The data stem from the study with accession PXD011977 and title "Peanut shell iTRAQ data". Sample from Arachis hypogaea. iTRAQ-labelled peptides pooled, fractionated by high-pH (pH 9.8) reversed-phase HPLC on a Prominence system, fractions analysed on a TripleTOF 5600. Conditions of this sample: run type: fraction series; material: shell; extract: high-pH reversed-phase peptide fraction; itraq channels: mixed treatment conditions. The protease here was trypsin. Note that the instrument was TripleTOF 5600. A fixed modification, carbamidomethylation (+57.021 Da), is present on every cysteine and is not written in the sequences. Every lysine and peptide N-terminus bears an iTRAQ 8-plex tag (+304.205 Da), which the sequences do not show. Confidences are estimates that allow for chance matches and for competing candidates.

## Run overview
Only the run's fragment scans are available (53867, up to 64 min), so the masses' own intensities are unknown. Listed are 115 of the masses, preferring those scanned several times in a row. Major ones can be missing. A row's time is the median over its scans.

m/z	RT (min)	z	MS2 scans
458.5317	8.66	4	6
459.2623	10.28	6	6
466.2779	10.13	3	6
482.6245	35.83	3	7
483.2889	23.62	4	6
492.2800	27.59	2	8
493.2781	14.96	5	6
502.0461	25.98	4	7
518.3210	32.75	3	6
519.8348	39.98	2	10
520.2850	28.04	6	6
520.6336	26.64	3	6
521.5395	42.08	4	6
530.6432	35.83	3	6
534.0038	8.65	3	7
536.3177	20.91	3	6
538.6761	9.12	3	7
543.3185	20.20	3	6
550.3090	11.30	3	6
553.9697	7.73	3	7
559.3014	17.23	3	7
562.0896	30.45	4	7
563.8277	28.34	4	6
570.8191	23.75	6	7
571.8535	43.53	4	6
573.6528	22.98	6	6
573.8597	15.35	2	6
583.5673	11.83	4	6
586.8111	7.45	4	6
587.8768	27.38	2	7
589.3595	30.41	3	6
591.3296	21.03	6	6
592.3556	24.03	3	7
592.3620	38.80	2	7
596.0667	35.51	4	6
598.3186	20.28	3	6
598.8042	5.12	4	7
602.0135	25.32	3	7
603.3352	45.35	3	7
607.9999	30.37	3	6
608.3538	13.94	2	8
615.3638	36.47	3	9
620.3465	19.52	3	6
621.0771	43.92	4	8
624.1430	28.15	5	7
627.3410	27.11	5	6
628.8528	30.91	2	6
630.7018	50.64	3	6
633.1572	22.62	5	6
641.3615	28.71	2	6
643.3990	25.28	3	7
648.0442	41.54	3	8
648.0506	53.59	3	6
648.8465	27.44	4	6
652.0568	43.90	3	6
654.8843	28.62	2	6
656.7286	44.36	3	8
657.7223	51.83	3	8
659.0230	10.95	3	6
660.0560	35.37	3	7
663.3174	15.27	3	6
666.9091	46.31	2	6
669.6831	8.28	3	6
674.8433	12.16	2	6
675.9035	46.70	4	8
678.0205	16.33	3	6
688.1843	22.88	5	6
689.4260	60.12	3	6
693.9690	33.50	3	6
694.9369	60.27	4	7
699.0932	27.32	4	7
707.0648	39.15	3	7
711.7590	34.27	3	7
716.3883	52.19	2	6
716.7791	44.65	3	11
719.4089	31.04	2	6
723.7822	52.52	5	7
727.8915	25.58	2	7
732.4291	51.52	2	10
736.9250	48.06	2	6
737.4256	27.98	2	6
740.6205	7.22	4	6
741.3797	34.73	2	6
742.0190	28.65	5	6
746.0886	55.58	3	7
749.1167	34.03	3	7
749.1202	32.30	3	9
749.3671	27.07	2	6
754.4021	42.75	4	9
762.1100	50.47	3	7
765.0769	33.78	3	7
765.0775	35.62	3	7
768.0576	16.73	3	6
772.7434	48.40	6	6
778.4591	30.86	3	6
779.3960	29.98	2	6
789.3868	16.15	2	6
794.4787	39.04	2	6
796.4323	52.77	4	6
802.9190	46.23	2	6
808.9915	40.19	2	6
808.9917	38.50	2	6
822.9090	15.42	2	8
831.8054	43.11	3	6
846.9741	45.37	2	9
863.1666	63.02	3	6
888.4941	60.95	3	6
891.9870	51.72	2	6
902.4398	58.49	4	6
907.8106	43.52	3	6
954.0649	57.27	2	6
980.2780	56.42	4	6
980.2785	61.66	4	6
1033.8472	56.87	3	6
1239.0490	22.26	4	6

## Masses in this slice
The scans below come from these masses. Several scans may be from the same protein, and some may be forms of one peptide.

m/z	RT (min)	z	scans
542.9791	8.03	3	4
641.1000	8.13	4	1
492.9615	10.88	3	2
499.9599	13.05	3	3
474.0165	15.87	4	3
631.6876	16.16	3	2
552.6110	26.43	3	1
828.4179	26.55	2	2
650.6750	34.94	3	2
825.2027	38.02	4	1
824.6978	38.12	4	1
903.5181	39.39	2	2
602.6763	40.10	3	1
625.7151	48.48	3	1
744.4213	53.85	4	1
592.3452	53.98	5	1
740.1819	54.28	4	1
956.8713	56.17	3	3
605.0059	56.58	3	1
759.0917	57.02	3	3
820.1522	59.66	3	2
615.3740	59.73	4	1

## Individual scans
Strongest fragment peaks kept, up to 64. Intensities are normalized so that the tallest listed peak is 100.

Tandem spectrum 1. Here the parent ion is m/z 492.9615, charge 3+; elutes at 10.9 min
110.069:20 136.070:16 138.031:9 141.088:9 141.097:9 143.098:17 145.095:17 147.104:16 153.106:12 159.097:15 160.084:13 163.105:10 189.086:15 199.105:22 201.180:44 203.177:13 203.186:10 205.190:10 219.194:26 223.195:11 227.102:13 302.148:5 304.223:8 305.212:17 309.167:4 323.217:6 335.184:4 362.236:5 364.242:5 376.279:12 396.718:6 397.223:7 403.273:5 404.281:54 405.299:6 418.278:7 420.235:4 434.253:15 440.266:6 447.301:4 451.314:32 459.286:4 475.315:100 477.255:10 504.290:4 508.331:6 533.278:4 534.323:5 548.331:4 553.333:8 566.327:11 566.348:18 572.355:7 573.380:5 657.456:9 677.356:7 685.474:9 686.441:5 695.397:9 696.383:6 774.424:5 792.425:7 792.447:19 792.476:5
Fragment annotation: y1 at 451.31, y2 at 566.35, y3 at 695.40, y4 at 792.45, y4++ at 396.72, b1 at 404.28, b2 at 475.32, y2-H2O at 548.33, y4-H2O at 774.42, a1 at 376.28, cleaved tag at 305.21
ID: VAPLPEDK
Confidence: 0.75
Source protein: CL1 (Ahy_B07g086287, A0A444Y9I0), if the peptide is right

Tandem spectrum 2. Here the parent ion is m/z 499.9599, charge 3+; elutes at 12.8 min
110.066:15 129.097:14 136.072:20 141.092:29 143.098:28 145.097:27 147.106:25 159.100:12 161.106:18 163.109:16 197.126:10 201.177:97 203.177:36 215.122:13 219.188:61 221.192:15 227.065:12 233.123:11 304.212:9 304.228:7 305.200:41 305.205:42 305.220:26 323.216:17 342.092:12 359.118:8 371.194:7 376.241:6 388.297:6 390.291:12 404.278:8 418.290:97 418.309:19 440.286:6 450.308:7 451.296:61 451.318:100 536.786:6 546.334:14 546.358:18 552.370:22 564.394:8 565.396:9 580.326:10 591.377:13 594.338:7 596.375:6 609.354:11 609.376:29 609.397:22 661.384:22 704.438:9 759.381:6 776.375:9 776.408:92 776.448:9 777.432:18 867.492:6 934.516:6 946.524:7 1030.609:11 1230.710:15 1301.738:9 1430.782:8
Fragment annotation: y1 at 451.32, y2 at 552.37, y3 at 609.40, y3++ at 305.20, b1 at 418.29, b2 at 546.36, b3 at 661.38, b4 at 776.41, b6 at 946.52, y3-H2O at 591.38, y6-H2O at 934.52, b4-NH3 at 759.38
ID: LQDDLGTK
Confidence: 0.99
Source protein: ATP synthase protein MI25 (atp4, A0A8F3BWZ3)

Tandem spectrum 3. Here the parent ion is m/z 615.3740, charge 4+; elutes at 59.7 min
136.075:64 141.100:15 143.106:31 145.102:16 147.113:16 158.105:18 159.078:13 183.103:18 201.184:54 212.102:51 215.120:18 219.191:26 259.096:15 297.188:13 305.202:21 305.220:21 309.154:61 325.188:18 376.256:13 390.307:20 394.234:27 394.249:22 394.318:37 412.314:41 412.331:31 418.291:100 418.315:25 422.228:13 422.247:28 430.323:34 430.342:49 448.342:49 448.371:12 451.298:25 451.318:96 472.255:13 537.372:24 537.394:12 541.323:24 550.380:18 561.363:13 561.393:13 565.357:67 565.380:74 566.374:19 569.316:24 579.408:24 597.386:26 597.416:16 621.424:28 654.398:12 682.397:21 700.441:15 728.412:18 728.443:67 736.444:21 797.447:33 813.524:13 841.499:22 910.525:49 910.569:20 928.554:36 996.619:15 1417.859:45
Fragment annotation: y1 at 451.32, y2 at 550.38, y3 at 621.42, y4 at 736.44, y6 at 996.62, y10 at 1417.86, b1 at 418.29, b2 at 565.36, b4 at 841.50, b5 at 928.55, b5-H2O at 910.53, a1 at 390.31, a2 at 537.37, a3 at 700.44, internal PPN at 309.15, internal PNI at 325.19, internal PNIF at 472.26, imm Y at 136.08
ID: LFYLSIPPNIFIDAVK
Confidence: 0.99
Source protein: Glucose-6-phosphate 1-dehydrogenase (Ahy_A04g017237, A0A445DAE4)

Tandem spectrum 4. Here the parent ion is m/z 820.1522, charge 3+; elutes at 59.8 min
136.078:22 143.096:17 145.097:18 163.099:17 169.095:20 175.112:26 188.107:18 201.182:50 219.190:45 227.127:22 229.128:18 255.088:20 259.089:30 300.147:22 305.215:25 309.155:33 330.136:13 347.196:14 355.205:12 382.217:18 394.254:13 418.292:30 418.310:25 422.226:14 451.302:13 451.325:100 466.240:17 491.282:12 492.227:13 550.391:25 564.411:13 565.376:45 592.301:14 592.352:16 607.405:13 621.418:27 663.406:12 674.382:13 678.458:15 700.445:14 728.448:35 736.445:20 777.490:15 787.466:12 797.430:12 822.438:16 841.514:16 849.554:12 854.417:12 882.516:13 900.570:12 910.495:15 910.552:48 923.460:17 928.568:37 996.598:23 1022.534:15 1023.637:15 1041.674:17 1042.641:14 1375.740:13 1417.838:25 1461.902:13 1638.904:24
The same neutral mass as scan 3, in a different charge state and at about the same time. The peaks in common include that scan's b1, b4, y1, y2, y3, y4, y6 and y10.
Fragment annotation: y1 at 451.33, y2 at 550.39, y3 at 621.42, y4 at 736.45, y6 at 996.60, y10 at 1417.84, b1 at 418.29, b2 at 565.38, b4 at 841.51, b5-H2O at 910.55, b6-H2O at 1023.64, a3 at 700.45, internal PPN at 309.16, imm Y at 136.08, cleaved tag at 305.22
ID: LFYLSIPPNIFIDAVK
Confidence: 0.98
Source protein: Glucose-6-phosphate 1-dehydrogenase (Ahy_A04g017237, A0A445DAE4)

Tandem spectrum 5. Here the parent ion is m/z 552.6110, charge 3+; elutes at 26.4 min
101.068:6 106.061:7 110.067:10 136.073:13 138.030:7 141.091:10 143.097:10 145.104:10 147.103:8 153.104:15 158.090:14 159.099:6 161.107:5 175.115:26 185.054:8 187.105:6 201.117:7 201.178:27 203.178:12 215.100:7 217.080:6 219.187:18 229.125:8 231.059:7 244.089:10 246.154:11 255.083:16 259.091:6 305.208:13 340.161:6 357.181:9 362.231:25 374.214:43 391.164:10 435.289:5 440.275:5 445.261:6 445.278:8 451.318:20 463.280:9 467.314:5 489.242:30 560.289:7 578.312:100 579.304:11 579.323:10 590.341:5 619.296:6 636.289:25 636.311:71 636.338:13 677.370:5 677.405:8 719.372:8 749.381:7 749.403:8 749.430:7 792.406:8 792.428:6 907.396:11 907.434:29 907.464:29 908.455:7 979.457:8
Fragment annotation: y2 at 246.15, y3 at 374.21, y4 at 489.24, y5 at 636.31, y6 at 749.40, y8 at 979.46, b1 at 362.23, b2 at 463.28, b3 at 578.31, b4 at 677.37, b5 at 792.41, b6 at 907.43, y1-NH3 at 158.09, y2-NH3 at 229.13, y3-NH3 at 357.18, b2-H2O at 445.28, b3-H2O at 560.29, a2 at 435.29, internal TD at 217.08, internal DD at 231.06, internal FDQ at 391.16
ID: GTDVDDIFDQAR
Confidence: 0.99
Source protein: UBX domain-containing protein (Ahy_B07g088292, A0A444YE37)

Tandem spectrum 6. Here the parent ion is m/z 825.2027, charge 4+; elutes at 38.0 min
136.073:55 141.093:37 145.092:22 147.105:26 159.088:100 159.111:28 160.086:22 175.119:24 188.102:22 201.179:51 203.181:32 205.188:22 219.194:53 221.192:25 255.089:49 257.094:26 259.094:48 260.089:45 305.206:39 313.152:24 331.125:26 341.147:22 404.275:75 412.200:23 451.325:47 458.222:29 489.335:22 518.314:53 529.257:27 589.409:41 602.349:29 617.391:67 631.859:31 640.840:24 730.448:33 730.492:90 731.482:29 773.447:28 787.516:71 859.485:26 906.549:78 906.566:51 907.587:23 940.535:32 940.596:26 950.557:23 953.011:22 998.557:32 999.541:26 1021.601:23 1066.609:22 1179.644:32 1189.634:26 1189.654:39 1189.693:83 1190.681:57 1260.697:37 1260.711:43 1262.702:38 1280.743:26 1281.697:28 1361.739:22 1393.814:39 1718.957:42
Fragment annotation: y1 at 451.33, y5 at 906.55, y8 at 1189.65, y9 at 1260.70, y12++ at 773.45, b1 at 404.28, b3 at 518.31, b4 at 617.39, b7 at 950.56, b9 at 1179.64, y2-H2O at 589.41, internal N[Deamidated]GS at 260.09, internal DNT at 331.13, imm Y at 136.07
ID: VGGVIGYDNTLWN[Deamidated]GSVVAPADAPMRK as its M+1 isotope
Confidence: 0.50
Not ruled out: VGGVIGYDNTLWNGSVVAPADAPMRK as its M+2 isotope [0.40]
Either deamidation, or the instrument picked a heavier isotope.
Source protein: caffeoyl-CoA O-methyltransferase (Ahy_A10g049222, A0A445B6V5)

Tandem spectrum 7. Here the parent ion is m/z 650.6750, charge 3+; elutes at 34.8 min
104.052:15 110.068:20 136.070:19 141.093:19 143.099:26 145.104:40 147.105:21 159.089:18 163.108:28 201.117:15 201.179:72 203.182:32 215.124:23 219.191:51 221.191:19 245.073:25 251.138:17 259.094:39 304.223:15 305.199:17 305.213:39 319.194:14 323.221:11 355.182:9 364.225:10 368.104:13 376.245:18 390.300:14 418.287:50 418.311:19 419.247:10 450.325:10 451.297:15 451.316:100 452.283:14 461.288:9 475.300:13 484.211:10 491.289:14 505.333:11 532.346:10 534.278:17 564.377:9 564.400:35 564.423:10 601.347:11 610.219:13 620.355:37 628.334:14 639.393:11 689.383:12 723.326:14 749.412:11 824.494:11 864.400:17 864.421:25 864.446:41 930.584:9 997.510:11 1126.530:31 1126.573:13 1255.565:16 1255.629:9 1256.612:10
Fragment annotation: y1 at 451.32, y2 at 564.40, y4 at 824.49, b2 at 505.33, b3 at 620.36, b4 at 749.41, b5 at 864.42, b7 at 1126.53, b8 at 1255.57, a1 at 390.30, imm M at 104.05, cleaved tag at 305.21
ID: LSDEDFDEMLK
Confidence: 0.99
Source protein: GPI transamidase component PIG-S (Ahy_B04g072356, A0A444ZMW5)

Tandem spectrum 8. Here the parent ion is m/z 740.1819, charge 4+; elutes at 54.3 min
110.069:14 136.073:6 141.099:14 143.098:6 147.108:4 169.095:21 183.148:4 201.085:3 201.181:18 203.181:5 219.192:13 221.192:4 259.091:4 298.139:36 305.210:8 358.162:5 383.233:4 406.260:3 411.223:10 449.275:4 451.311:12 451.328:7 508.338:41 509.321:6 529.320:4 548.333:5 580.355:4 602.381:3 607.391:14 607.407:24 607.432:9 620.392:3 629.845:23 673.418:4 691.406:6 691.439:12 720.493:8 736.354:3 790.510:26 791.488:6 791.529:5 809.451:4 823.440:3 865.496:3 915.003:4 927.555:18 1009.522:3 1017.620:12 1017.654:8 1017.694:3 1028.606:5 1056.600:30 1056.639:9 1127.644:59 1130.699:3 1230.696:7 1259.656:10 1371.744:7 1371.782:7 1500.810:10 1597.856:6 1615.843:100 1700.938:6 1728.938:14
Fragment annotation: y1 at 451.31, y2 at 508.34, y3 at 607.41, y4 at 720.49, y7 at 1017.62, y7++ at 509.32, y8 at 1130.70, b1 at 406.26, b3 at 620.39, b4 at 691.44, b5 at 790.51, b6 at 927.56, b7 at 1056.60, b8 at 1127.64, b9++ at 629.85, b10 at 1371.74, b11 at 1500.81, b12 at 1615.84, b13 at 1728.94, b3-H2O at 602.38, b4-H2O at 673.42, a7 at 1028.61, internal EA at 201.09, internal PAE at 298.14, internal LED at 358.16, internal LPAE at 411.22, imm H at 110.07
ID: TLTAVHEAMLEDIVLPAEIVGK
Confidence: 0.98
Source protein: 40S ribosomal protein S7 (Ahy_B05g075091, A0A444Z0F7)

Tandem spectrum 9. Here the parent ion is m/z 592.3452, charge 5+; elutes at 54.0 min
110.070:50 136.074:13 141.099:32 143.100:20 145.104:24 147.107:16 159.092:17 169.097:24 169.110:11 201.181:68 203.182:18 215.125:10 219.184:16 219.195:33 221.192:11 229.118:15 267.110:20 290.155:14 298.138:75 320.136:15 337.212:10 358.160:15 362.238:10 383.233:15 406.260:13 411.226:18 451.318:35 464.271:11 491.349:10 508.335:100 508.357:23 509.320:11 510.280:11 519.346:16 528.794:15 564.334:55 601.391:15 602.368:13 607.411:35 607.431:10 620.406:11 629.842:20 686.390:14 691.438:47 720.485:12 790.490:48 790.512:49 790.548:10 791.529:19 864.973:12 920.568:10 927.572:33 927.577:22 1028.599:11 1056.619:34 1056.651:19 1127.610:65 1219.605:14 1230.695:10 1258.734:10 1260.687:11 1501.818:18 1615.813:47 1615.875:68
Same neutral mass as scan 8, at another charge and at about the same time. The peaks in common include that scan's b7, b9++, b12, y1, y2, y3, y4 and y7++.
Fragment annotation: y1 at 451.32, y2 at 508.34, y3 at 607.41, y4 at 720.49, y6 at 920.57, y7++ at 509.32, b1 at 406.26, b2 at 519.35, b4 at 691.44, b5 at 790.49, b6 at 927.57, b7 at 1056.62, b7++ at 528.79, b9++ at 629.84, b10++ at 686.39, b12 at 1615.81, b13++ at 864.97, a2 at 491.35, a7 at 1028.60, internal PAE at 298.14, internal LED at 358.16, internal LPAE at 411.23, imm H at 110.07
ID: TLTAVHEAMLEDIVLPAEIVGK
Confidence: 0.98
Source protein: 40S ribosomal protein S7 (Ahy_B05g075091, A0A444Z0F7)

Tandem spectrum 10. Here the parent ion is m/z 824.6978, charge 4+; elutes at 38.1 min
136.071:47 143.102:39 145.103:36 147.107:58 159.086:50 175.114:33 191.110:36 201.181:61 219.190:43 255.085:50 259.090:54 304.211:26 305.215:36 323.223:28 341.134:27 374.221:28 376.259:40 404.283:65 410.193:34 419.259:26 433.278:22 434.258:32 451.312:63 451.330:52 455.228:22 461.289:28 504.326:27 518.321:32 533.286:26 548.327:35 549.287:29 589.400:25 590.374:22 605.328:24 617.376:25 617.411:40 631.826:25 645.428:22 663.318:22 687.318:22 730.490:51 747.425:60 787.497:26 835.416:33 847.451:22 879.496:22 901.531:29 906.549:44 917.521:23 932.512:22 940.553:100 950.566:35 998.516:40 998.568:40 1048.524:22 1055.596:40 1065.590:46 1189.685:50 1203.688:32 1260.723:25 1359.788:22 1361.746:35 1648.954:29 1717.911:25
Fragment annotation: y1 at 451.31, y2++ at 304.21, y5 at 906.55, y8 at 1189.69, y9 at 1260.72, y10 at 1359.79, b1 at 404.28, b3 at 518.32, b5 at 730.49, b6 at 787.50, b7 at 950.57, b8 at 1065.59, cleaved tag at 305.22
ID: VGGVIGYDNTLWNGSVVAPADAPMRK
Confidence: 0.90
Source protein: caffeoyl-CoA O-methyltransferase (Ahy_A10g049222, A0A445B6V5)

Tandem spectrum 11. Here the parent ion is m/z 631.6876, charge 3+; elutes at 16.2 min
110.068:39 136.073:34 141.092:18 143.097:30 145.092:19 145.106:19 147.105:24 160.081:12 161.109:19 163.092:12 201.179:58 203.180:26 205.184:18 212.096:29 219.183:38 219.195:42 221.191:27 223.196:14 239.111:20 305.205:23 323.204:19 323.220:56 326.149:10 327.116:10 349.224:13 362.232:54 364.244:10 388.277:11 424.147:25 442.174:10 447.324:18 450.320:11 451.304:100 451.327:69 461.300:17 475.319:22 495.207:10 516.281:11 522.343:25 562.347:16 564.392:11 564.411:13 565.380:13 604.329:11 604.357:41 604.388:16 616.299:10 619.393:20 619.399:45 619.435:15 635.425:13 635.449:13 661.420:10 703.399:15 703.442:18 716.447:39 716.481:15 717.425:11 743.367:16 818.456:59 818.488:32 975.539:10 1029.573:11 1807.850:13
Fragment annotation: y1 at 451.33, y2 at 564.41, y3 at 635.45, b1 at 362.23, b2 at 475.32, b3 at 604.36, b4 at 703.44, b5 at 818.46, b7 at 1029.57, a2 at 447.32, internal PNN at 326.15
ID: GLEVDPNNDALK
Confidence: 0.99
Source protein: STI1 domain-containing protein (Ahy_A01g002740, A0A445ER99)

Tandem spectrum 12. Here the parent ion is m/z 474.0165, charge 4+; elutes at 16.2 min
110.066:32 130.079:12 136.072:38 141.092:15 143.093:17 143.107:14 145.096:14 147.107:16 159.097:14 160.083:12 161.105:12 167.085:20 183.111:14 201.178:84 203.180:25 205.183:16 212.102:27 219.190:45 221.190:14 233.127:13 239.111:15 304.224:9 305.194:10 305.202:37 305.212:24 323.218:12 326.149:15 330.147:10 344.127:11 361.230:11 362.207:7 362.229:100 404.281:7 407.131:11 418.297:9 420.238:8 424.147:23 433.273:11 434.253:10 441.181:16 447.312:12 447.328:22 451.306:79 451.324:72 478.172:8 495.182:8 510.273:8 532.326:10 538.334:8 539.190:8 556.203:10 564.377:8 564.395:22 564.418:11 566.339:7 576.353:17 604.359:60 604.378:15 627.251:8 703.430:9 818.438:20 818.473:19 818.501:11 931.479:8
The same neutral mass as scan 11, at another charge and at about the same time. The peaks in common include scan 11's b1, b3, b4 and y1.
Fragment annotation: y1 at 451.32, y2 at 564.40, b1 at 362.23, b3 at 604.36, b4 at 703.43, a2 at 447.33, cleaved tag at 305.21
ID: GLEVDPNNDALK
Confidence: 0.90
Source protein: STI1 domain-containing protein (Ahy_A01g002740, A0A445ER99)

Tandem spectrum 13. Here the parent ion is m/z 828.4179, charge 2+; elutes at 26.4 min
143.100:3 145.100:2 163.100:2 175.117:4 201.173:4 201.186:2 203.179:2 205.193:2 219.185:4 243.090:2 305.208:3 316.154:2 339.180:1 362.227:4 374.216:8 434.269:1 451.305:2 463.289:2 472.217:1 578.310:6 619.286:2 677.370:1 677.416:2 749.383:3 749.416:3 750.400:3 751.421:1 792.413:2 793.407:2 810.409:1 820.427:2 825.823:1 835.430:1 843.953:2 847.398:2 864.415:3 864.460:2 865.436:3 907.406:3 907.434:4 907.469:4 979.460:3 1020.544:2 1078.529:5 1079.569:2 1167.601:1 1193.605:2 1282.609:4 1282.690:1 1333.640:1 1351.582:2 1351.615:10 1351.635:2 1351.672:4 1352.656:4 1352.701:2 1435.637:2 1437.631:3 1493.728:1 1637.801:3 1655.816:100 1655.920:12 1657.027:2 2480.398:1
Same neutral mass as scan 5, in a different charge state and at about the same time. Recurring here: scan 5's b1, b2, b3, b4, b5, b6, y3 and y8.
Fragment annotation: y1 at 175.12, y3 at 374.22, y6 at 749.38, y7 at 864.42, y8 at 979.46, y9 at 1078.53, b1 at 362.23, b2 at 463.29, b3 at 578.31, b4 at 677.37, b5 at 792.41, b6 at 907.43, b8 at 1167.60, b9 at 1282.61, y4-NH3 at 472.22, y5-NH3 at 619.29, y7-NH3 at 847.40, precursor at 1655.82
ID: GTDVDDIFDQAR
Confidence: 0.99
Source protein: UBX domain-containing protein (Ahy_B07g088292, A0A444YE37)

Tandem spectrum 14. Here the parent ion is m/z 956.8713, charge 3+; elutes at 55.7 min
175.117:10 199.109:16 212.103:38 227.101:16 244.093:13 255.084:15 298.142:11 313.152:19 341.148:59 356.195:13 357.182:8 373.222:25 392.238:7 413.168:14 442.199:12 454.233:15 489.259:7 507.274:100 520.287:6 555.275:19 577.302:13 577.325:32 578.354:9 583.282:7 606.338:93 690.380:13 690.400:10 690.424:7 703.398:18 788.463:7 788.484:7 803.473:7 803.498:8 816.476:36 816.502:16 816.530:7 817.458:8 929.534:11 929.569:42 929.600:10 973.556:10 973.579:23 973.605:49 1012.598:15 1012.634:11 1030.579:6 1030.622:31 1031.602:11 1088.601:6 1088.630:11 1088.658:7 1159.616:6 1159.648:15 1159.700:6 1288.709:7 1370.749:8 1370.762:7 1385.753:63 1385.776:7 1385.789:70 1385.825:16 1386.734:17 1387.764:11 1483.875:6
Fragment annotation: y1 at 175.12, y3 at 373.22, y4 at 520.29, y5 at 577.30, y6 at 690.40, y7 at 803.47, y9 at 973.58, y10 at 1088.60, y11 at 1159.65, y12 at 1288.71, y13 at 1385.75, b1 at 392.24, b2 at 507.27, b3 at 606.34, b4 at 703.40, b5 at 816.48, b6 at 929.57, b7 at 1030.62, b10 at 1370.75, y3-NH3 at 356.20, b2-H2O at 489.26, b7-H2O at 1012.60, a3 at 578.35, a5 at 788.48, internal TP at 199.11, internal PN at 212.10, internal PE at 227.10, internal NE at 244.09, internal PEA at 298.14, internal TPN at 313.15, internal PNE at 341.15, internal PEAD at 413.17, internal PNEL at 454.23
ID: SDVPIITPNELPEADGLLLGFPTR
Confidence: 0.99
Source protein: NAD(P)H dehydrogenase (quinone) (Ahy_A02g005799, A0A445DRP4)

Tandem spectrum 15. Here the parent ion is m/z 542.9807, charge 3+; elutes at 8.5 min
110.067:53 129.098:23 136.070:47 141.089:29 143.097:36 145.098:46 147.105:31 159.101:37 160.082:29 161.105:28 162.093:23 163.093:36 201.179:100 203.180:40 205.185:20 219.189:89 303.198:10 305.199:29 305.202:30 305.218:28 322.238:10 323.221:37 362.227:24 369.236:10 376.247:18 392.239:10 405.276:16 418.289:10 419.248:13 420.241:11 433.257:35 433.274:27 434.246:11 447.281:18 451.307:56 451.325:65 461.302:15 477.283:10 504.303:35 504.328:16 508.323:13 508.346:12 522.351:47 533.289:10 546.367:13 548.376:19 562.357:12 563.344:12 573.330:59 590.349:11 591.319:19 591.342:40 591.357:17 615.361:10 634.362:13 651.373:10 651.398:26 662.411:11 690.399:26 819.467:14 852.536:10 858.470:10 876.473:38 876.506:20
Fragment annotation: y1 at 451.33, y2 at 522.35, y3 at 651.40, b1 at 362.23, b2 at 433.27, b3 at 504.30, b4 at 591.34, b5 at 690.40, b6 at 819.47, b7 at 876.47, y3-NH3 at 634.36, b4-H2O at 573.33, b7-H2O at 858.47, a2 at 405.28, a4 at 563.34, a5 at 662.41
ID: GAASVEGVEAK as its M+1 isotope
Confidence: 0.99
Source protein: NAD(P)H dehydrogenase (quinone) (Ahy_A02g005799, A0A445DRP4)

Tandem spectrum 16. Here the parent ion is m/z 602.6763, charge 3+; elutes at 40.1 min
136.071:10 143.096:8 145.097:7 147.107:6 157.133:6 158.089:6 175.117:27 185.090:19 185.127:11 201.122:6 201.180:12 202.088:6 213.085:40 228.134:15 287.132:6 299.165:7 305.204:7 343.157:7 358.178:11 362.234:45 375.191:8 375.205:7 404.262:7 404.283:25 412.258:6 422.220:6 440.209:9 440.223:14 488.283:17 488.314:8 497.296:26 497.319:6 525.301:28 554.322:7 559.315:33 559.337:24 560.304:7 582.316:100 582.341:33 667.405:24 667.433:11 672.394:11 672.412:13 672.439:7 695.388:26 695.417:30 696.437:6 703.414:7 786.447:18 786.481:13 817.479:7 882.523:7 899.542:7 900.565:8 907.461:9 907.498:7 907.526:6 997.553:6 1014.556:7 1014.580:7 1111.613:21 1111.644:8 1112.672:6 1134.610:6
Fragment annotation: y1 at 175.12, y3 at 375.21, y4 at 488.28, y5 at 559.32, y6 at 672.41, y7 at 786.45, y8 at 899.54, y9 at 1014.56, y10 at 1111.61, b1 at 362.23, b2 at 525.30, b3 at 582.32, b6 at 907.50, b8 at 1134.61, y2-NH3 at 287.13, y3-NH3 at 358.18, a2 at 497.30, a3 at 554.32, internal LA-CO at 157.13, internal LA at 185.13, internal PD at 213.09, internal LN at 228.13, internal LNLA at 412.26
ID: GYGIPDLNLAIAER
Confidence: 0.99
Source protein: Aminotransferase class I/classII large domain-containing protein (Ahy_A07g033648, A0A445CA44)

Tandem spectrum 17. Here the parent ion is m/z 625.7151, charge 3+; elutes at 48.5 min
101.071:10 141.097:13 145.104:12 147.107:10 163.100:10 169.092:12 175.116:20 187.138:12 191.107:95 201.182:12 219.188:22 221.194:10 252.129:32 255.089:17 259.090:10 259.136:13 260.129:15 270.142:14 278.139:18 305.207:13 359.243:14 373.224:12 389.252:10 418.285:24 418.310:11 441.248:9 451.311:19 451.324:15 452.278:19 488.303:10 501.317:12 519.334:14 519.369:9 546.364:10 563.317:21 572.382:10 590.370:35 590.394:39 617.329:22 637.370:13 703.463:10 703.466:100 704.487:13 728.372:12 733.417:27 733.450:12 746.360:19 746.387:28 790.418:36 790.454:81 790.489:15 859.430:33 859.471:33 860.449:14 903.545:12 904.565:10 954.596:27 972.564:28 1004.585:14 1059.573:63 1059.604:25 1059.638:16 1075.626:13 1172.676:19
Fragment annotation: y1 at 175.12, y3 at 389.25, y5 at 563.32, y7 at 733.42, y8 at 790.45, y10 at 1004.59, y11 at 1075.63, y12 at 1172.68, b3 at 590.37, b4 at 703.47, y2-NH3 at 259.14, b3-H2O at 572.38, b7-H2O at 954.60
ID: ITALPATIGGLSSLTR
Confidence: 0.99
Source protein: Disease resistance R13L4/SHOC-2-like LRR domain-containing protein (Ahy_Scaffold1g107237, A0A444WV47)

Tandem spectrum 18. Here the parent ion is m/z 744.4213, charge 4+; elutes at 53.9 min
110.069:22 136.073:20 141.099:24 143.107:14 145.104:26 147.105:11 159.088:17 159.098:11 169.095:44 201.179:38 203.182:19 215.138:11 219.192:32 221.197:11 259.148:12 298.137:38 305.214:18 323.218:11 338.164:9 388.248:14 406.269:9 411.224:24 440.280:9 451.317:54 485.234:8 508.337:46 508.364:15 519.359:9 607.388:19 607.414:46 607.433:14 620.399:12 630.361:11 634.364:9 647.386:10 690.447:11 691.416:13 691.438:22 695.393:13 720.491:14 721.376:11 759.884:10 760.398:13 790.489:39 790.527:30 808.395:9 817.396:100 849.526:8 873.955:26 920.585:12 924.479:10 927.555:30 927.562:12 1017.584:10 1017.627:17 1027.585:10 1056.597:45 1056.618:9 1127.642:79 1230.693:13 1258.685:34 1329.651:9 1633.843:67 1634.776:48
Fragment annotation: y1 at 451.32, y2 at 508.34, y3 at 607.41, y4 at 720.49, y5 at 849.53, y6 at 920.59, y7 at 1017.63, b3 at 620.40, b4 at 691.44, b5 at 790.49, b6 at 927.56, b7 at 1056.60, b8 at 1127.64, internal PAE at 298.14, internal LPAE at 411.22, imm H at 110.07, cleaved tag at 305.21
ID: TLTAVHEAM[Oxidation]LEDIVLPAEIVGK as its M+1 isotope
Confidence: 0.98
Source protein: 40S ribosomal protein S7 (Ahy_B05g075091, A0A444Z0F7)

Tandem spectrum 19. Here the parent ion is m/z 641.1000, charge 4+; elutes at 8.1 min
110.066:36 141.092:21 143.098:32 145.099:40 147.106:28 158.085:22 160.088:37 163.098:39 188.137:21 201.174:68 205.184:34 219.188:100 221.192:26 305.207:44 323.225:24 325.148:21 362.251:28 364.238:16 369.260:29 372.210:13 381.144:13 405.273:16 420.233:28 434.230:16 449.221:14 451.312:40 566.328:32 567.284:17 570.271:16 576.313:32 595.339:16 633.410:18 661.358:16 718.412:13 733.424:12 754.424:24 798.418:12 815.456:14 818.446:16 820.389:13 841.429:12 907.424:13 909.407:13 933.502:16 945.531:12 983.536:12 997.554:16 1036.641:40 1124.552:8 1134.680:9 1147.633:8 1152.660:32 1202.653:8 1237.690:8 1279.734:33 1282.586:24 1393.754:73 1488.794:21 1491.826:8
Fragment annotation: y1 at 451.31, y4 at 798.42, y11++ at 820.39, b1++ at 369.26, b4 at 1036.64, b6 at 1279.73, b7 at 1393.75
ID: KANNDQNLQETMDK
Confidence: 0.60
Source protein: Pinin/SDK/MemA protein domain-containing protein (Ahy_A10g050730, A0A445BAA7), if the peptide is right

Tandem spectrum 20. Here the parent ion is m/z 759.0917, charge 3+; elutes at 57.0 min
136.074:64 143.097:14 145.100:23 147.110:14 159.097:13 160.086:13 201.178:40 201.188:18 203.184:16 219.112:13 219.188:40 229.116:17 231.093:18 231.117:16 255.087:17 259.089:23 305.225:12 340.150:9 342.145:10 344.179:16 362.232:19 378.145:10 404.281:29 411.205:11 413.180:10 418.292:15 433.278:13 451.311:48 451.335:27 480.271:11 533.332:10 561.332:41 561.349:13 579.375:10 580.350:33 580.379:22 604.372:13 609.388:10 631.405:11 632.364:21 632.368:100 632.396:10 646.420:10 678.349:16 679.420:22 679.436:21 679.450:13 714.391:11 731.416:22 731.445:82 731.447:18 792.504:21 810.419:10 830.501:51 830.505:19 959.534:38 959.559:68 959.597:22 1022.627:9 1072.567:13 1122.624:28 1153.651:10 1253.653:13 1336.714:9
Fragment annotation: y1 at 451.31, y2 at 580.35, y3 at 679.44, y4 at 792.50, y7 at 1153.65, b1 at 362.23, b2 at 433.28, b3 at 561.33, b4 at 632.37, b5 at 731.45, b6 at 830.51, b7 at 959.53, b8 at 1122.62, b9 at 1253.65, b10-H2O at 1336.71, a3 at 533.33, a4 at 604.37, imm Y at 136.07
ID: GAQAVVEYMTELVEK
Confidence: 0.99
Source protein: Disease resistance R13L4/SHOC-2-like LRR domain-containing protein (Ahy_Scaffold1g107237, A0A444WV47)

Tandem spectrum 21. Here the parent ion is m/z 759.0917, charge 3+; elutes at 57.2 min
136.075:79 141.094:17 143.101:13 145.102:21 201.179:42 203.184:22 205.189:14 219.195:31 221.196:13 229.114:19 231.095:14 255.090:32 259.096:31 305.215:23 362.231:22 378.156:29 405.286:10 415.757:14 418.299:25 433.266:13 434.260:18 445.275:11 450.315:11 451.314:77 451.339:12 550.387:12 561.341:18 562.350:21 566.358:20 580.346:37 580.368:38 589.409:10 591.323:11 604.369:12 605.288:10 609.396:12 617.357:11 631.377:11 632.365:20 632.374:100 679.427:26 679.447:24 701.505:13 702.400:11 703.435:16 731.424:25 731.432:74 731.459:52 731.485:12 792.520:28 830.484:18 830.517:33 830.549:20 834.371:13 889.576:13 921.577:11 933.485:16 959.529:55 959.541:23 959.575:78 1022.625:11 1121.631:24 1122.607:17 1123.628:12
Same precursor as scan 20 and at about the same time. Recurring here: that scan's b4, b5, b6, b7, b8, y1, y3 and y4.
Fragment annotation: y1 at 451.31, y2 at 580.37, y3 at 679.43, y4 at 792.52, b1 at 362.23, b2 at 433.27, b3 at 561.34, b4 at 632.37, b5 at 731.43, b6 at 830.52, b7 at 959.54, b8 at 1122.61, y2-H2O at 562.35, a4 at 604.37, a5 at 703.44, imm Y at 136.08
ID: GAQAVVEYMTELVEK
Confidence: 0.99
Source protein: Disease resistance R13L4/SHOC-2-like LRR domain-containing protein (Ahy_Scaffold1g107237, A0A444WV47)

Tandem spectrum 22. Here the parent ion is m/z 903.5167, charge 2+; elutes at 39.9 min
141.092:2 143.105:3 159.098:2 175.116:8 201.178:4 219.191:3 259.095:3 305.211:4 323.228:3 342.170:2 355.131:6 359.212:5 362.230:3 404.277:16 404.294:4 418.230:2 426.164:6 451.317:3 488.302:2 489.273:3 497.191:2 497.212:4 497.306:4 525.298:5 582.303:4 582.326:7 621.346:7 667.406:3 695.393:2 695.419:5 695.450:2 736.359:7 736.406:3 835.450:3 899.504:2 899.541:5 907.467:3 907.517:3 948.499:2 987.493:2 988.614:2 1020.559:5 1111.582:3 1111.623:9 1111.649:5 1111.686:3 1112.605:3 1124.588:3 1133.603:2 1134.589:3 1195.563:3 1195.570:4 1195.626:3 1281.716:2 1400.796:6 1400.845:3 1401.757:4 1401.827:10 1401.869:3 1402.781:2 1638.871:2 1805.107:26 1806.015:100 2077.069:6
Same neutral mass as scan 16, at another charge and at about the same time. The peaks in common include that scan's b1, b2, b3, b8, y1, y8 and y10.
Fragment annotation: y1 at 175.12, y8 at 899.54, y10 at 1111.62, y12 at 1281.72, b1 at 362.23, b2 at 525.30, b3 at 582.33, b4 at 695.39, b6 at 907.47, b7 at 1020.56, b8 at 1134.59, a2 at 497.31, a4 at 667.41, cleaved tag at 305.21
ID: GYGIPDLNLAIAER
Confidence: 0.99
Source protein: Aminotransferase class I/classII large domain-containing protein (Ahy_A07g033648, A0A445CA44)

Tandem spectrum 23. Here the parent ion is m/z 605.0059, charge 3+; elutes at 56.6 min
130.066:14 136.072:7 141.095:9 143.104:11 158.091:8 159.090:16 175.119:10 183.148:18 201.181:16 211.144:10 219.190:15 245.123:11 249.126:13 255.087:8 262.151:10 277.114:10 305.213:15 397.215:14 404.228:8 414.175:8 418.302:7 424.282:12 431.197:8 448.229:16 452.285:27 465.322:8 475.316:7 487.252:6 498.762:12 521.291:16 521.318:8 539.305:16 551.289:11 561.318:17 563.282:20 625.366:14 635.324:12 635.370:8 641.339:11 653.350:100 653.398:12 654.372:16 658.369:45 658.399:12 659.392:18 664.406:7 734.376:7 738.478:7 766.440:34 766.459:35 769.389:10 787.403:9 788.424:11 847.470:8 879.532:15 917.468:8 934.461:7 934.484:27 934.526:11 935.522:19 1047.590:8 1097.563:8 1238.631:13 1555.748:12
Fragment annotation: y1 at 175.12, y2 at 262.15, y3 at 448.23, y4 at 561.32, y5 at 658.37, y6 at 787.40, y7 at 934.48, b1 at 452.29, b2 at 539.31, b3 at 653.35, b4 at 766.44, b5 at 879.53, y1-NH3 at 158.09, y2-NH3 at 245.12, y3-NH3 at 431.20, y5-NH3 at 641.34, y6-H2O at 769.39, y7-NH3 at 917.47, a1 at 424.28, a3 at 625.37, internal PL-CO at 183.15, internal PL at 211.14, internal IFEP at 487.25, imm W at 159.09, cleaved tag at 305.21
ID: FSNLIFEPLWSR
Confidence: 0.99
Source protein: Glucose-6-phosphate 1-dehydrogenase (Ahy_A04g017237, A0A445DAE4)

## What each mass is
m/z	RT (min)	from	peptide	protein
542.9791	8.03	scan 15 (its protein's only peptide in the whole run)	GAASVEGVEAK as its M+1 isotope	NAD(P)H dehydrogenase (quinone) (A0A445DRP4) (rests on one peptide)
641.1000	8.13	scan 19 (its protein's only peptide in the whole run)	KANNDQNLQETMDK (uncertain)	Pinin/SDK/MemA protein domain-containing protein (A0A445BAA7), if the peptide is right (rests on one peptide)
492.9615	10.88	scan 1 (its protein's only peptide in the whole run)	VAPLPEDK (uncertain)	CL1 (A0A444Y9I0), if the peptide is right (rests on one peptide)
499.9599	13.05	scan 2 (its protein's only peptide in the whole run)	LQDDLGTK	atp4 (rests on one peptide)
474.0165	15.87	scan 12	GLEVDPNNDALK	STI1 domain-containing protein (A0A445ER99)
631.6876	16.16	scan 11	GLEVDPNNDALK	STI1 domain-containing protein (A0A445ER99)
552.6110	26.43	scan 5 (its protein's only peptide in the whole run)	GTDVDDIFDQAR	UBX domain-containing protein (A0A444YE37) (rests on one peptide)
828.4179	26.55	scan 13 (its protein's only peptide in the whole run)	GTDVDDIFDQAR	UBX domain-containing protein (A0A444YE37) (rests on one peptide)
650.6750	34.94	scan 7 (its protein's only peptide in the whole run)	LSDEDFDEMLK	GPI transamidase component PIG-S (A0A444ZMW5) (rests on one peptide)
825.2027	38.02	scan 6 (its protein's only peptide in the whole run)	VGGVIGYDNTLWN[Deamidated]GSVVAPADAPMRK as its M+1 isotope (uncertain)	caffeoyl-CoA O-methyltransferase (A0A445B6V5) (rests on one peptide)
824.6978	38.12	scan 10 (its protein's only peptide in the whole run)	VGGVIGYDNTLWNGSVVAPADAPMRK	caffeoyl-CoA O-methyltransferase (A0A445B6V5) (rests on one peptide)
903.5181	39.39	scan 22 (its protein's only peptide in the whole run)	GYGIPDLNLAIAER	Aminotransferase class I/classII large domain-containing protein (A0A445CA44) (rests on one peptide)
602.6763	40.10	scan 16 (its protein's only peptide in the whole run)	GYGIPDLNLAIAER	Aminotransferase class I/classII large domain-containing protein (A0A445CA44) (rests on one peptide)
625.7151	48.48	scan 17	ITALPATIGGLSSLTR	Disease resistance R13L4/SHOC-2-like LRR domain-containing protein (A0A444WV47)
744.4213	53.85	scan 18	TLTAVHEAM[Oxidation]LEDIVLPAEIVGK as its M+1 isotope	40S ribosomal protein S7 (A0A444Z0F7)
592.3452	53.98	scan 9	TLTAVHEAMLEDIVLPAEIVGK	40S ribosomal protein S7 (A0A444Z0F7)
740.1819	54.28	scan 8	TLTAVHEAMLEDIVLPAEIVGK	40S ribosomal protein S7 (A0A444Z0F7)
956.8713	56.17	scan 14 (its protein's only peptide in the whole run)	SDVPIITPNELPEADGLLLGFPTR	NAD(P)H dehydrogenase (quinone) (A0A445DRP4) (rests on one peptide)
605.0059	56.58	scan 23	FSNLIFEPLWSR	Glucose-6-phosphate 1-dehydrogenase (A0A445DAE4)
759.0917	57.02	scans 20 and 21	GAQAVVEYMTELVEK	Disease resistance R13L4/SHOC-2-like LRR domain-containing protein (A0A444WV47)
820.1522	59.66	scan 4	LFYLSIPPNIFIDAVK	Glucose-6-phosphate 1-dehydrogenase (A0A445DAE4)
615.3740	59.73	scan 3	LFYLSIPPNIFIDAVK	Glucose-6-phosphate 1-dehydrogenase (A0A445DAE4)

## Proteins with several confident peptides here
- Scans 3, 4 and 23: 2 peptides of Glucose-6-phosphate 1-dehydrogenase (Ahy_A04g017237, A0A445DAE4). These scans cover residues 224-239 and 303-314 of its 603 residues.
- Scans 14 and 15: 2 peptides of NAD(P)H dehydrogenase (quinone) (Ahy_A02g005799, A0A445DRP4). These scans cover residues 27-37 and 59-82 of its 204 residues.
- Scans 17, 20 and 21: 2 peptides of Disease resistance R13L4/SHOC-2-like LRR domain-containing protein (Ahy_Scaffold1g107237, A0A444WV47). These scans cover residues 288-303 and 531-545 of its 584 residues.